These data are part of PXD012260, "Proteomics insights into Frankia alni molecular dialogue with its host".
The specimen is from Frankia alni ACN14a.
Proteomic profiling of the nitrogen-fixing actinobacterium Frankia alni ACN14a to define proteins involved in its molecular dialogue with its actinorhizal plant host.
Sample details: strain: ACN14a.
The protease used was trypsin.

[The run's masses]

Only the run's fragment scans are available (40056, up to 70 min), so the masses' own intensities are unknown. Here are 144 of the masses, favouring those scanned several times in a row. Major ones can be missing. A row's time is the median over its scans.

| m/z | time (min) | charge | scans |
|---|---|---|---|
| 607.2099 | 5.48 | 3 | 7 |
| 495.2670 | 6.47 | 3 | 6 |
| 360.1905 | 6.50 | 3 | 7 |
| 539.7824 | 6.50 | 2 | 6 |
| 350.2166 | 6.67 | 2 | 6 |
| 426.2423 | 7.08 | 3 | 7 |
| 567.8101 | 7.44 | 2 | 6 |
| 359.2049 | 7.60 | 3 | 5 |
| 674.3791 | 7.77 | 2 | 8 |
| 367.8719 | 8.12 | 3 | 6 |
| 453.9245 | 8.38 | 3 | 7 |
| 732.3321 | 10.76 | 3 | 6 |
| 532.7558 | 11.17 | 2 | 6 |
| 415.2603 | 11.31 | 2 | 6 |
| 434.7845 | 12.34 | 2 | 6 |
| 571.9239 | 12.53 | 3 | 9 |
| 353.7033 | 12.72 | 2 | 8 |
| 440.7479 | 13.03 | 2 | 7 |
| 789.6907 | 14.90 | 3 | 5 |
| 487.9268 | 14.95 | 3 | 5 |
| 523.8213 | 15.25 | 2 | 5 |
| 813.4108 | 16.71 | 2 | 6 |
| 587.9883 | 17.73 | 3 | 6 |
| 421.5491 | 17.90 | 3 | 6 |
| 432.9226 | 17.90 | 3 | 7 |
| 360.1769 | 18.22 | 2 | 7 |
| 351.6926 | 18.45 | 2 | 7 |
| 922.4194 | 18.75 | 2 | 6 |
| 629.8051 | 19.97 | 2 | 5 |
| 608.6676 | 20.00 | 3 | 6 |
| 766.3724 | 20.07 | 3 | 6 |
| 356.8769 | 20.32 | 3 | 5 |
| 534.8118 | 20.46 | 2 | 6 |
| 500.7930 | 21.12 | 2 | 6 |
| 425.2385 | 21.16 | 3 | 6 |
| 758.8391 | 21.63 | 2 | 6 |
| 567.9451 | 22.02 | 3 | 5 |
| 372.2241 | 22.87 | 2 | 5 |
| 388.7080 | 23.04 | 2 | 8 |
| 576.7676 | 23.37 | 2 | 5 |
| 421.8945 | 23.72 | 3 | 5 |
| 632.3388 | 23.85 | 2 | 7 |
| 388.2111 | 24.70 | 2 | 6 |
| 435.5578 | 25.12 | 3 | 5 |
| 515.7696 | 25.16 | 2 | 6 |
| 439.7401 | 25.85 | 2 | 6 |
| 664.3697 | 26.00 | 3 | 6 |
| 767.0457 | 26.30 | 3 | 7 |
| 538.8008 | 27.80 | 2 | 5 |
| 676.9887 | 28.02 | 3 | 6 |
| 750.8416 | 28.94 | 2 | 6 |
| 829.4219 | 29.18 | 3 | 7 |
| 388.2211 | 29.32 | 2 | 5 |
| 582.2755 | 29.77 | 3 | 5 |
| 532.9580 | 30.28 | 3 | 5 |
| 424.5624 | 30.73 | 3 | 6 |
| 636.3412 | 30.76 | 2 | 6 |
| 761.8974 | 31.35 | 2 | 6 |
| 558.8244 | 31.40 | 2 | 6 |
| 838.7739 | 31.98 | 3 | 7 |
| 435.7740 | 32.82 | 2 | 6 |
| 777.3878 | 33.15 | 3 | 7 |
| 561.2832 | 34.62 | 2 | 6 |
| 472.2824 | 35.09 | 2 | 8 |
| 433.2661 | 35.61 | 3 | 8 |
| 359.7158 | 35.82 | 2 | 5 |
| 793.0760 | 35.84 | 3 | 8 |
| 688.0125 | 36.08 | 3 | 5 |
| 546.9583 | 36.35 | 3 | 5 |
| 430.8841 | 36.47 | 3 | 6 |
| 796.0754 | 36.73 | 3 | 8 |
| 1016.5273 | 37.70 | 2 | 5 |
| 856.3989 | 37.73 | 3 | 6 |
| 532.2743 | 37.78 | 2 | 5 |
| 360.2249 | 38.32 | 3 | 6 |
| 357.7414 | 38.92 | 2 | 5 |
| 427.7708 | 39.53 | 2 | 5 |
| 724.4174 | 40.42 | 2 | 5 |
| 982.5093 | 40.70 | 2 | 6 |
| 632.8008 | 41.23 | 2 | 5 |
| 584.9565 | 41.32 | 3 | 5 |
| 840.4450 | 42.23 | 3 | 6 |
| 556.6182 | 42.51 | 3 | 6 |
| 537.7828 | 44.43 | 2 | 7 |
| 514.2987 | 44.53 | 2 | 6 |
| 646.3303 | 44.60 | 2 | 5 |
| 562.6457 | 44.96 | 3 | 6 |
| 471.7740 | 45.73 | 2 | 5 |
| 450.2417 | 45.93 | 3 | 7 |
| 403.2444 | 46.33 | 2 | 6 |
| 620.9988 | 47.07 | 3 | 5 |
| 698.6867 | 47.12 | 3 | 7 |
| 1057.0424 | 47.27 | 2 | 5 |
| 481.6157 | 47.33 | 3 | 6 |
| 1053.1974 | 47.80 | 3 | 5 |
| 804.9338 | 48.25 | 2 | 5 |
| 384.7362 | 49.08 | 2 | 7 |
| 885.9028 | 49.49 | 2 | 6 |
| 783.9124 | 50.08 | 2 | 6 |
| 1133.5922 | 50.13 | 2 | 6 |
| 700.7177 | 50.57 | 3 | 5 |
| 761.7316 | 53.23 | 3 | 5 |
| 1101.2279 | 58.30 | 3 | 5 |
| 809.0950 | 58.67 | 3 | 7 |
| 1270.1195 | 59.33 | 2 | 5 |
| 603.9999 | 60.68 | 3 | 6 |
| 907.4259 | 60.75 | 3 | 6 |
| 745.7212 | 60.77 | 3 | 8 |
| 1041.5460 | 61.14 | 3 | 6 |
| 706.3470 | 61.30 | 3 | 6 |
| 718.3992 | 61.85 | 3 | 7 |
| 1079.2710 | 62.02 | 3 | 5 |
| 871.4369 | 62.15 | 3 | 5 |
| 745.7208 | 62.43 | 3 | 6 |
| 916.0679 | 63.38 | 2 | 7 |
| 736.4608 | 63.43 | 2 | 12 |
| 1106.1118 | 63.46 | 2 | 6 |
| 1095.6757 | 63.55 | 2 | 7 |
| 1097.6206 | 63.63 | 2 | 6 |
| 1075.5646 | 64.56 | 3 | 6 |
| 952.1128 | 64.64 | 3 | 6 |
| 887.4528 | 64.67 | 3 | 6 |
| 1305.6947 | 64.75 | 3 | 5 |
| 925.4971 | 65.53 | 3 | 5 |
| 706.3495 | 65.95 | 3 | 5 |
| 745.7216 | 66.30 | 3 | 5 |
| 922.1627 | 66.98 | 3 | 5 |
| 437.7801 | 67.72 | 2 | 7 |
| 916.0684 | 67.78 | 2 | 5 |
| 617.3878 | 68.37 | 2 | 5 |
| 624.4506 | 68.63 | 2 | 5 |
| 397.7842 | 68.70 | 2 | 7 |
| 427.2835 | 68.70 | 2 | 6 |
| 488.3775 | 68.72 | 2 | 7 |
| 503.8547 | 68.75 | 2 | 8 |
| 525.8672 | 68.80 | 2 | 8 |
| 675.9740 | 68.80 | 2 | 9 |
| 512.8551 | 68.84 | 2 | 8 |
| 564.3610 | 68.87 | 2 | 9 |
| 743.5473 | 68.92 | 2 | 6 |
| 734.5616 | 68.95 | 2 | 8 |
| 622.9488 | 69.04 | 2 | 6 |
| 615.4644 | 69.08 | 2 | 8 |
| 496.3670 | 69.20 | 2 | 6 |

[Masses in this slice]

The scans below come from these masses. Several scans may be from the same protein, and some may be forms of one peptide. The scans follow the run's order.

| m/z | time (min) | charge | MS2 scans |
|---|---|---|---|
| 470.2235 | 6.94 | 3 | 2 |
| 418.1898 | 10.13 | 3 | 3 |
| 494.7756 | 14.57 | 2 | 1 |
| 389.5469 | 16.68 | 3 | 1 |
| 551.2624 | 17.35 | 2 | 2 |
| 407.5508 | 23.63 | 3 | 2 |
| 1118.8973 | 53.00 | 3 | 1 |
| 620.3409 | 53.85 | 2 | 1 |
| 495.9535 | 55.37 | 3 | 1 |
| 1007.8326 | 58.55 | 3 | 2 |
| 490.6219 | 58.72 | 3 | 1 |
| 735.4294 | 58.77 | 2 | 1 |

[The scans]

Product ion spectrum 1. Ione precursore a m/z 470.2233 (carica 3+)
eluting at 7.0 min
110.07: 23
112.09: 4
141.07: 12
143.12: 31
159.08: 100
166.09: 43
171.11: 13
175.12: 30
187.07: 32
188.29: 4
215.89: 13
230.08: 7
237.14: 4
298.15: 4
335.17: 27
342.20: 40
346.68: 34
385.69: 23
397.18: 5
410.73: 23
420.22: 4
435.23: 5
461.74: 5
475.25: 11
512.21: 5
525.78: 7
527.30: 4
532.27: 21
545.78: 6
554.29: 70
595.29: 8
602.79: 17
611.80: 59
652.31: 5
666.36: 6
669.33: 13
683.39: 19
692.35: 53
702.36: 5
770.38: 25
Top hit: DADGTEHPPTGRR
Confidence: firm
Fragment matches: 110.07 = H immonium, 112.09 = R-NH3 immonium, 159.08 = a2, 175.12 = y1, 187.07 = b2, 342.20 = y6++, 410.73 = y7++, 475.25 = y8++, 525.78 = y9++, 545.78 = y10-NH3++, 554.29 = y10++, 602.79 = y11-H2O++, 611.80 = y11++, 666.36 = y6-NH3, 683.39 = y6

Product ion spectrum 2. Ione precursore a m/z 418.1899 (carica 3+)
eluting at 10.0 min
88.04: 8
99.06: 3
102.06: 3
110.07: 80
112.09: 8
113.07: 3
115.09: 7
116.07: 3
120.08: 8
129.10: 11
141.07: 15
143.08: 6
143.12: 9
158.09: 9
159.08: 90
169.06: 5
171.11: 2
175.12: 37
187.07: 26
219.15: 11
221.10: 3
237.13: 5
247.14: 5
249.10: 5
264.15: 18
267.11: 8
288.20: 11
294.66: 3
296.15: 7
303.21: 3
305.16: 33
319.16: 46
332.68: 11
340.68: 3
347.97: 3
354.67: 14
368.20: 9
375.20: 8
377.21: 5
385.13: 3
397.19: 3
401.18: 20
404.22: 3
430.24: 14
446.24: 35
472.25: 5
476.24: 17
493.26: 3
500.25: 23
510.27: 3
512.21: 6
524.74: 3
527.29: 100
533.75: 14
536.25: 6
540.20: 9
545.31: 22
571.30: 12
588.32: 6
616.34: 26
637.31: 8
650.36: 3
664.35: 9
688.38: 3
Against scan 1, this peptide measures about 156.10 Da lighter. Recurring here: scan 1's b2 and y1. Shifted by that mass, divided by the ion's charge: scan 1's y6 to 527.29 (y5 here), y6++ to 264.15 (y5++ here), y7++ to 332.68 (y6++ here), y10++ to 476.24 (y9++ here), y11++ to 533.75 (y10++ here).
Top hit: DADGTEHPPTGR
Confidence: firm
Fragment matches: 88.04 = a1, 102.06 = E immonium, 110.07 = H immonium, 112.09 = R-NH3 immonium, 158.09 = y1-NH3, 159.08 = a2, 169.06 = b2-H2O, 175.12 = y1, 187.07 = b2, 249.10 = internal EH-H2O, 264.15 = y5++, 267.11 = internal EH, 332.68 = y6++, 430.24 = y4, 476.24 = y9++, 510.27 = y5-NH3, 524.74 = y10-H2O++, 527.29 = y5, 533.75 = y10++, 664.35 = y6
Likely interfering peptide: ERDVHAVAAER [z=3] - 375.20 = y3, 401.18 = b3, 446.24 = y4, 500.25 = b4, 545.31 = y5, 616.34 = y6, 637.31 = b5

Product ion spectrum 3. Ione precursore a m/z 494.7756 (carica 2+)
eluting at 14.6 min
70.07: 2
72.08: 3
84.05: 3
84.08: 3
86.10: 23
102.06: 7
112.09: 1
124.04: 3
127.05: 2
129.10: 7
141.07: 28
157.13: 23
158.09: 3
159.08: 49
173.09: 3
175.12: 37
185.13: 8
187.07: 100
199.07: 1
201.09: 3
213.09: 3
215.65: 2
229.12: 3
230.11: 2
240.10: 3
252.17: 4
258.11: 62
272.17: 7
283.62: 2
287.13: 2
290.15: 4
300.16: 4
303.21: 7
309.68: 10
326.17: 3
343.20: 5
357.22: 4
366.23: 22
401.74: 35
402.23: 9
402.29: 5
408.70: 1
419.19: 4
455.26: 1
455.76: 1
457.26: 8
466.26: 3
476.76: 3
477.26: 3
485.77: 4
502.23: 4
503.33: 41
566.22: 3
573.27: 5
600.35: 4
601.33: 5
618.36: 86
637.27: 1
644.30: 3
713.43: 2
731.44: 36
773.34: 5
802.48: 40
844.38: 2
Top hit: GEALDTVKR
Confidence: firm
Fragment matches: 72.08 = V immonium, 84.05 = E-H2O immonium, 84.08 = K-NH3 immonium, 86.10 = L/I immonium, 102.06 = E immonium, 112.09 = R-NH3 immonium, 157.13 = internal AL-CO, 158.09 = y1-NH3, 159.08 = a2, 173.09 = internal EA-CO, 175.12 = y1, 185.13 = internal AL, 187.07 = b2, 201.09 = internal EA, 229.12 = internal LD, 230.11 = a3, 240.10 = b3-H2O, 252.17 = y4++, 258.11 = b3, 300.16 = internal ALD, 303.21 = y2, 309.68 = y5++, 357.22 = y6-H2O++, 366.23 = y6++, 401.74 = y7++, 402.29 = y3, 457.26 = y8-H2O++, 466.26 = y8++, 485.77 = parent-H2O++, 503.33 = y4, 600.35 = y5-H2O, 601.33 = y5-NH3, 618.36 = y5, 713.43 = y6-H2O, 731.44 = y6, 802.48 = y7

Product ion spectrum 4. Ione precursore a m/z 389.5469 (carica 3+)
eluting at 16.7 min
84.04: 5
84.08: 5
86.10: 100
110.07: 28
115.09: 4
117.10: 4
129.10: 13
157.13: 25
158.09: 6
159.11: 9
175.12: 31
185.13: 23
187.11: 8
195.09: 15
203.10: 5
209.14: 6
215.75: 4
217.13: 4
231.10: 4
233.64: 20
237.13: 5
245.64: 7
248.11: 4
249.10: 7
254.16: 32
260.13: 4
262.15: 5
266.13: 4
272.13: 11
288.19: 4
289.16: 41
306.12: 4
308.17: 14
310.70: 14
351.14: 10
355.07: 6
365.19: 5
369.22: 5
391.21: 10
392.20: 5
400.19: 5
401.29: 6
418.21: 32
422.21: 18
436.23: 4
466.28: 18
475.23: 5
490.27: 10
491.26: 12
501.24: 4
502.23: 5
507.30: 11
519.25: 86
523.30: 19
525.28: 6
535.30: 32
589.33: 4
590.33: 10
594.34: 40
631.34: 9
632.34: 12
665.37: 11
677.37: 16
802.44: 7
Top hit: VQHGLITENR
Confidence: firm
Fragment matches: 84.04 = E-H2O immonium, 86.10 = L/I immonium, 110.07 = H immonium, 158.09 = y1-NH3, 175.12 = y1, 195.09 = internal HG, 203.10 = internal TE-CO, 231.10 = internal TE, 260.13 = y4++, 266.13 = internal QH, 272.13 = y2-NH3, 289.16 = y2, 308.17 = internal HGL, 365.19 = b3, 400.19 = y3-H2O, 418.21 = y3, 422.21 = b4, 436.23 = internal QHGL, 501.24 = y4-H2O, 502.23 = y4-NH3, 507.30 = a5, 519.25 = y4, 525.28 = y9-H2O++, 535.30 = b5, 632.34 = y5, 802.44 = y7

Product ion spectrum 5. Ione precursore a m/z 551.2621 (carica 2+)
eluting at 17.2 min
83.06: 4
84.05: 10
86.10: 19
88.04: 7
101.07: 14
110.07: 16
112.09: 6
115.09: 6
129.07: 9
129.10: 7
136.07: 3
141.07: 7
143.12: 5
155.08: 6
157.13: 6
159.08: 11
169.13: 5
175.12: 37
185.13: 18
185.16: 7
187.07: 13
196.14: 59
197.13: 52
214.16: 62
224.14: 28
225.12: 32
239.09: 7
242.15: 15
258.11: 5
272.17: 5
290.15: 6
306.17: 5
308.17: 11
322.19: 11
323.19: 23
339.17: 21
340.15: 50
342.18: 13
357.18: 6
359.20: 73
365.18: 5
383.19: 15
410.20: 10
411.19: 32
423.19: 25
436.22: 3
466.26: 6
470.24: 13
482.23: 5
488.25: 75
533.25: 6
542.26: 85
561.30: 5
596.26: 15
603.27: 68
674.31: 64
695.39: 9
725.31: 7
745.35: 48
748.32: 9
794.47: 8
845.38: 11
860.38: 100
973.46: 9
Top hit: QLDAADEPSR
Confidence: firm
Fragment matches: 84.05 = E-H2O immonium, 86.10 = L/I immonium, 88.04 = D immonium, 101.07 = a1, 112.09 = R-NH3 immonium, 159.08 = internal DA-CO, 175.12 = y1, 187.07 = internal DA, 214.16 = a2, 224.14 = b2-H2O, 225.12 = b2-NH3, 242.15 = b2, 258.11 = internal DAA, 339.17 = b3-H2O, 340.15 = b3-NH3, 342.18 = y3-NH3, 357.18 = b3, 359.20 = y3, 410.20 = b4-H2O, 411.19 = b4-NH3, 470.24 = y4-H2O, 482.23 = b5-NH3, 488.25 = y4, 542.26 = parent-H2O++, 596.26 = b6-H2O, 603.27 = y5, 674.31 = y6, 725.31 = b7-H2O, 745.35 = y7, 860.38 = y8, 973.46 = y9

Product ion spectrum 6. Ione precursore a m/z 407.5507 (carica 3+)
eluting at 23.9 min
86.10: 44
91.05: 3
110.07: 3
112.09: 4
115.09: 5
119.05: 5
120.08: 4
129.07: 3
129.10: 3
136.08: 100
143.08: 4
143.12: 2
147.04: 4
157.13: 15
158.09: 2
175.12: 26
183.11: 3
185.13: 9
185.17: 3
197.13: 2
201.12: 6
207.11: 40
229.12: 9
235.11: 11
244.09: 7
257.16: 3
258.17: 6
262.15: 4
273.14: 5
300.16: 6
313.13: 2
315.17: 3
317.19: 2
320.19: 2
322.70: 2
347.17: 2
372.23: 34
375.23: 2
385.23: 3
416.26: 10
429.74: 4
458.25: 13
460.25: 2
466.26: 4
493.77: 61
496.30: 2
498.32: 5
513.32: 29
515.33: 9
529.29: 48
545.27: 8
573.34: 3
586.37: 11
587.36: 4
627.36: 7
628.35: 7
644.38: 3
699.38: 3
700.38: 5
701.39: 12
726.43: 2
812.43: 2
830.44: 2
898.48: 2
Top hit: YAAGDVELARR
Confidence: firm
Fragment matches: 86.10 = L/I immonium, 112.09 = R-NH3 immonium, 115.09 = internal AA-CO, 129.07 = internal AG, 136.08 = Y immonium, 143.08 = internal AA, 158.09 = y1-NH3, 175.12 = y1, 201.12 = internal VE-CO, 207.11 = a2, 229.12 = internal VE, 235.11 = b2, 244.09 = internal AGD, 258.17 = y4++, 322.70 = y5++, 372.23 = y6++, 385.23 = y3-NH3, 429.74 = y7++, 458.25 = y8++, 493.77 = y9++, 498.32 = y4-NH3, 529.29 = y10++, 627.36 = y5-NH3, 644.38 = y5, 726.43 = y6-NH3, 898.48 = y8-NH3
Likely interfering peptide: LADPQLR [z=2] - 185.13 = b2, 300.16 = b3, 416.26 = y3, 513.32 = y4, 628.35 = y5, 699.38 = y6

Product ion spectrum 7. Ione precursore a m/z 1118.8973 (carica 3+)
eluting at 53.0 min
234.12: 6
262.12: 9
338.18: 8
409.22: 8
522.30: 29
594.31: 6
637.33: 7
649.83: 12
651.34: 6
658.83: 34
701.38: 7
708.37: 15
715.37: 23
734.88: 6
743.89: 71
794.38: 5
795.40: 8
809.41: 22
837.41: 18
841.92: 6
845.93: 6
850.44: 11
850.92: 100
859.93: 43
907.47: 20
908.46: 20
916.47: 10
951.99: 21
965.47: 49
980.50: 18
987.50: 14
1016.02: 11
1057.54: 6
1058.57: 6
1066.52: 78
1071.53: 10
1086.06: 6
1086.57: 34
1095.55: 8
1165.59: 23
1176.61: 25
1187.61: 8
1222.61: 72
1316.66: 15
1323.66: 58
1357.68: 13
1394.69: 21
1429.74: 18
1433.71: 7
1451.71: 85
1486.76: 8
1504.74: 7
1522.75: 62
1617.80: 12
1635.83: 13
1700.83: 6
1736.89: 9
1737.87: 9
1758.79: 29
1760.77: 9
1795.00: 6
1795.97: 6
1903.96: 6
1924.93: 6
Top hit: LLSAEHAQHVTELGMTIAGATGVTGAEADLAYR isolated at M+1
Confidence: firm
Fragment matches: 338.18 = y2, 409.22 = y3, 522.30 = y4, 594.31 = b11++, 637.33 = y5, 649.83 = b12-H2O++, 651.34 = b6, 658.83 = b12++, 708.37 = y6, 715.37 = b13++, 734.88 = b14-H2O++, 743.89 = b14++, 809.41 = b15++, 837.41 = y7, 850.44 = b8, 850.92 = b16-H2O++, 859.93 = b16++, 907.47 = b17-H2O++, 916.47 = b17++, 951.99 = b18++, 965.47 = y9, 980.50 = b19++, 987.50 = b9, 1016.02 = b20++, 1057.54 = b21-H2O++, 1058.57 = a10, 1066.52 = y10, 1086.57 = b10, 1165.59 = y11, 1222.61 = y12, 1316.66 = b12, 1323.66 = y13, 1394.69 = y14, 1429.74 = b13, 1433.71 = y15-H2O, 1451.71 = y15, 1486.76 = b14, 1504.74 = y16-H2O, 1522.75 = y16, 1617.80 = b15, 1635.83 = y17, 1700.83 = b16-H2O, 1736.89 = y18, 1924.93 = y20

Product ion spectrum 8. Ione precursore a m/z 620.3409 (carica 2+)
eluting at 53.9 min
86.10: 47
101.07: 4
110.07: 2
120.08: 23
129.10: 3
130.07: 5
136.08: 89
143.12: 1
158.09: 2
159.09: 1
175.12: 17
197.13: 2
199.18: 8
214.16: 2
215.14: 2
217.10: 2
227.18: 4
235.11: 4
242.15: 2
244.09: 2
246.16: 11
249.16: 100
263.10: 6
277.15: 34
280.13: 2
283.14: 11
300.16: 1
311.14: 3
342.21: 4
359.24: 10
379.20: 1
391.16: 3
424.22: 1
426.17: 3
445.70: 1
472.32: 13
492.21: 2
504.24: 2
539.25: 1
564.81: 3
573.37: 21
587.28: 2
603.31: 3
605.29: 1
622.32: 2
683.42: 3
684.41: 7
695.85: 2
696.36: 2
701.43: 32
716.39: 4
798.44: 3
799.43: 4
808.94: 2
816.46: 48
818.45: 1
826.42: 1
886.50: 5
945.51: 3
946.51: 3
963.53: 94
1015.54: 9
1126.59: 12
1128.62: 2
Top hit: LYFDQTLLAR
Confidence: firm
Fragment matches: 86.10 = L/I immonium, 101.07 = Q immonium, 120.08 = F immonium, 136.08 = Y immonium, 158.09 = y1-NH3, 175.12 = y1, 197.13 = internal TL-H2O, 199.18 = internal LL-CO, 215.14 = internal TL, 227.18 = internal LL, 235.11 = internal FD-CO, 244.09 = internal DQ, 246.16 = y2, 249.16 = a2, 263.10 = internal FD, 277.15 = b2, 283.14 = internal YF-CO, 311.14 = internal YF, 342.21 = y3-NH3, 359.24 = y3, 391.16 = internal FDQ, 424.22 = b3, 426.17 = internal YFD, 472.32 = y4, 492.21 = internal FDQT, 539.25 = b4, 573.37 = y5, 683.42 = y6-H2O, 684.41 = y6-NH3, 701.43 = y6, 798.44 = y7-H2O, 799.43 = y7-NH3, 816.46 = y7, 945.51 = y8-H2O, 946.51 = y8-H2O isotope, 963.53 = y8, 1126.59 = y9

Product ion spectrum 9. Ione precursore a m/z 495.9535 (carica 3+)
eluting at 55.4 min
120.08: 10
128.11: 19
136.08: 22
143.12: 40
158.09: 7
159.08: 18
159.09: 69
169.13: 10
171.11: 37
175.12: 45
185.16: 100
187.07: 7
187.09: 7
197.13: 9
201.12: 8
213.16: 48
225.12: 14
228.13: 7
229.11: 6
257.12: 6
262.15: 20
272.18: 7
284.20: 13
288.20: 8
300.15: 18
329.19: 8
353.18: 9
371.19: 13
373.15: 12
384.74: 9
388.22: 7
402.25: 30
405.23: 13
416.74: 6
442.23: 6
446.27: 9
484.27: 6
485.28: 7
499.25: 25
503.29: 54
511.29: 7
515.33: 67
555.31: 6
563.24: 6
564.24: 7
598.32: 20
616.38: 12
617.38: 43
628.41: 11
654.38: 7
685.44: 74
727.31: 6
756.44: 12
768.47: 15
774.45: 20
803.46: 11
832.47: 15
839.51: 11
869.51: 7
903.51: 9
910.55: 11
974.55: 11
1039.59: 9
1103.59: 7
Top hit: LVAVEAAM(+15.99)GLINLR
Confidence: firm
Fragment matches: 158.09 = y1-NH3, 175.12 = y1, 185.16 = a2, 213.16 = b2, 284.20 = b3, 288.20 = y2, 300.15 = internal AVE, 371.19 = internal AVEA, 384.74 = y7-CH4SO++, 402.25 = y3, 416.74 = y7++, 515.33 = y4, 628.41 = y5, 654.38 = b7, 685.44 = y6, 768.47 = y7-CH4SO, 832.47 = y7, 839.51 = y8-CH4SO, 903.51 = y8, 910.55 = y9-CH4SO, 974.55 = y9, 1039.59 = y10-CH4SO, 1103.59 = y10

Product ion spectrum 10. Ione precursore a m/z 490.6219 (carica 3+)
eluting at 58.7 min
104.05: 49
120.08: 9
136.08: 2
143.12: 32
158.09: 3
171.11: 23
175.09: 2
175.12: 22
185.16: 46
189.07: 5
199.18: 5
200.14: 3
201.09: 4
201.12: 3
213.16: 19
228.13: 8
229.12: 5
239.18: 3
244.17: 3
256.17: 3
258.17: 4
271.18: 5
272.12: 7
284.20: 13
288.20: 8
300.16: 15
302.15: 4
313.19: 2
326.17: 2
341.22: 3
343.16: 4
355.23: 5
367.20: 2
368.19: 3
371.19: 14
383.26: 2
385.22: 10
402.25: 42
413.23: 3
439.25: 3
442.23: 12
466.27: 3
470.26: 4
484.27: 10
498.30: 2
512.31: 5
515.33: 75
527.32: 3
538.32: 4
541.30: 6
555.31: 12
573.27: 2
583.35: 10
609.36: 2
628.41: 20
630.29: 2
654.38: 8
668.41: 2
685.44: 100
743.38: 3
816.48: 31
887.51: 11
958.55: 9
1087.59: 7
Against scan 9, the neutral mass is about 15.99 Da lighter. The peaks in common include that scan's b3, b7, y1, y2, y3, y4, y5 and y6. Moved by the same mass: scan 9's y7 to 816.48, y8 to 887.51, y9 to 958.55, y10 to 1087.59.
Top hit: LVAVEAAMGLINLR
Confidence: firm
Fragment matches: 104.05 = M immonium, 143.12 = internal VA-CO, 158.09 = y1-NH3, 171.11 = internal VA, 175.12 = y1, 185.16 = a2, 189.07 = internal MG, 200.14 = internal IN-CO, 201.09 = internal EA, 201.12 = internal VE-CO, 213.16 = b2, 228.13 = internal IN, 229.12 = internal VE, 258.17 = y4++, 271.18 = y2-NH3, 272.12 = internal EAA, 284.20 = b3, 288.20 = y2, 300.16 = internal AVE, 302.15 = internal MGL, 341.22 = internal LIN, 371.19 = internal AVEA, 383.26 = b4, 385.22 = y3-NH3, 402.25 = y3, 498.30 = y4-NH3, 512.31 = b5, 515.33 = y4, 583.35 = b6, 628.41 = y5, 654.38 = b7, 668.41 = y6-NH3, 685.44 = y6, 816.48 = y7, 887.51 = y8, 958.55 = y9, 1087.59 = y10

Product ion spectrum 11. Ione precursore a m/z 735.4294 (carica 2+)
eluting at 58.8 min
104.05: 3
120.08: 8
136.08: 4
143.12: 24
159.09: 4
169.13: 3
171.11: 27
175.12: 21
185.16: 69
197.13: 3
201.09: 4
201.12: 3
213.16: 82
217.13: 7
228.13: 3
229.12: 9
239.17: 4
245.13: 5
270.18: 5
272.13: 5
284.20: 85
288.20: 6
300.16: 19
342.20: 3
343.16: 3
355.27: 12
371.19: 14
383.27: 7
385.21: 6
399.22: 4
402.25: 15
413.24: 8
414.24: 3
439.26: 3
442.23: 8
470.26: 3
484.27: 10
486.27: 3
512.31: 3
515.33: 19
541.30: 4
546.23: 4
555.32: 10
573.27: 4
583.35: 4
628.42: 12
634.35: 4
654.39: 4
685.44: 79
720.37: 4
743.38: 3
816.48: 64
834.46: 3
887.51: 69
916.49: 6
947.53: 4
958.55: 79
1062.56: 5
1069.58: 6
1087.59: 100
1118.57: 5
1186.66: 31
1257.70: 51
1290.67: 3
The same neutral mass as scan 10, at another charge and at about the same time. Shared peaks include scan 10's y3, y4, y5, y6, y7, y8, y9 and y10.
Top hit: LVAVEAAMGLINLR
Confidence: firm
Fragment matches: 104.05 = M immonium, 143.12 = internal VA-CO, 171.11 = internal VA, 175.12 = y1, 185.16 = a2, 201.09 = internal EA, 201.12 = internal VE-CO, 213.16 = b2, 228.13 = internal IN, 229.12 = internal VE, 270.18 = internal VAV, 272.13 = internal EAA, 284.20 = b3, 288.20 = y2, 300.16 = internal AVE, 355.27 = a4, 371.19 = internal AVEA, 383.27 = b4, 399.22 = internal VAVE, 402.25 = y3, 512.31 = b5, 515.33 = y4, 628.42 = y5, 654.39 = b7, 685.44 = y6, 816.48 = y7, 887.51 = y8, 958.55 = y9, 1069.58 = y10-H2O, 1087.59 = y10, 1186.66 = y11, 1257.70 = y12

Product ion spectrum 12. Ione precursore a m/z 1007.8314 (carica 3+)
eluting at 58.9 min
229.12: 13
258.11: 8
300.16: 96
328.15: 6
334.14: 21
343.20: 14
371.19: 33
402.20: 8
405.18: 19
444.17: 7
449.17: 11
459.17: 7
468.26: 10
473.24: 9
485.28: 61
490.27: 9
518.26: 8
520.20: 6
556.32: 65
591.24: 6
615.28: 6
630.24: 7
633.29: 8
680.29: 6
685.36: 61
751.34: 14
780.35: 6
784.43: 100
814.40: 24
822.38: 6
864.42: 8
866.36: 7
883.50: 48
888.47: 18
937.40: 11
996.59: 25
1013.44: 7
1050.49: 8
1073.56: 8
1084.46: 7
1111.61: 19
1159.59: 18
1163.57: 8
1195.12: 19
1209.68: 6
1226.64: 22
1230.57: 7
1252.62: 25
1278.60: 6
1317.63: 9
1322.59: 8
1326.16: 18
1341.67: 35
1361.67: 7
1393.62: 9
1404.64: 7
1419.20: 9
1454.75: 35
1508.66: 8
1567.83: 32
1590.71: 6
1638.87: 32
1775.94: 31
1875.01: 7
Top hit: ALDAFDAGDEAAVHALLDDDLVVEAPGGVR
Confidence: firm
Fragment matches: 229.12 = internal LD, 300.16 = b3, 334.14 = internal DAF, 343.20 = a4, 371.19 = b4, 405.18 = internal AFDA, 449.17 = internal DAFD, 459.17 = internal LDDD, 468.26 = y5-NH3, 485.28 = y5, 490.27 = a5, 518.26 = b5, 556.32 = y6, 615.28 = b6-H2O, 633.29 = b6, 685.36 = y7, 784.43 = y8, 883.50 = y9, 888.47 = y17++, 996.59 = y10, 1073.56 = y21++, 1111.61 = y11, 1159.59 = y23++, 1195.12 = y24++, 1226.64 = y12, 1252.62 = y25++, 1317.63 = b26++, 1326.16 = y26++, 1341.67 = y13, 1361.67 = y27++, 1419.20 = y28++, 1454.75 = y14, 1567.83 = y15, 1638.87 = y16, 1775.94 = y17, 1875.01 = y18

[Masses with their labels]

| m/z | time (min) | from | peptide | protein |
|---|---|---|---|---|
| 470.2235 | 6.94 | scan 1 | DADGTEHPPTGRR | SnoaL-like domain-containing protein (Q0RE76) |
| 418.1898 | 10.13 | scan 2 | DADGTEHPPTGR | SnoaL-like domain-containing protein (Q0RE76) |
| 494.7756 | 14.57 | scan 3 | GEALDTVKR | SnoaL-like domain-containing protein (Q0RE76) |
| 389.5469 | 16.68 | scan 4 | VQHGLITENR | SnoaL-like domain-containing protein (Q0RE76) |
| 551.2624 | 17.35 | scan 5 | QLDAADEPSR | SnoaL-like domain-containing protein (Q0RE76) |
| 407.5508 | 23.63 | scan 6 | YAAGDVELARR | Acyl-CoA dehydrogenase (Q0RIP9) |
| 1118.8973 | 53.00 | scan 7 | LLSAEHAQHVTELGMTIAGATGVTGAEADLAYR isolated at M+1 | Acyl-CoA dehydrogenase (Q0RIP9) |
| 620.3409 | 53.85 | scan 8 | LYFDQTLLAR | SnoaL-like domain-containing protein (Q0RE76) |
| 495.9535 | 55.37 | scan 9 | LVAVEAAM(+15.99)GLINLR | Acyl-CoA dehydrogenase (Q0RIP9) |
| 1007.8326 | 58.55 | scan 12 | ALDAFDAGDEAAVHALLDDDLVVEAPGGVR | SnoaL-like domain-containing protein (Q0RE76) |
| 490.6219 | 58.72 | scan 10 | LVAVEAAMGLINLR | Acyl-CoA dehydrogenase (Q0RIP9) |
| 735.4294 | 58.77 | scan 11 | LVAVEAAMGLINLR | Acyl-CoA dehydrogenase (Q0RIP9) |

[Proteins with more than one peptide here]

- Scans 1, 2, 3, 4, 5, 8 and 12: 7 peptides of SnoaL-like domain-containing protein (FRAAL5602, Q0RE76). These scans cover residues 2-40, 91-103 and 114-143 of its 143 residues.
- Scans 6, 7, 9, 10 and 11: 3 peptides of Acyl-CoA dehydrogenase (FRAAL3976, Q0RIP9). These scans cover residues 650-660, 664-677 and 697-729 of its 764 residues.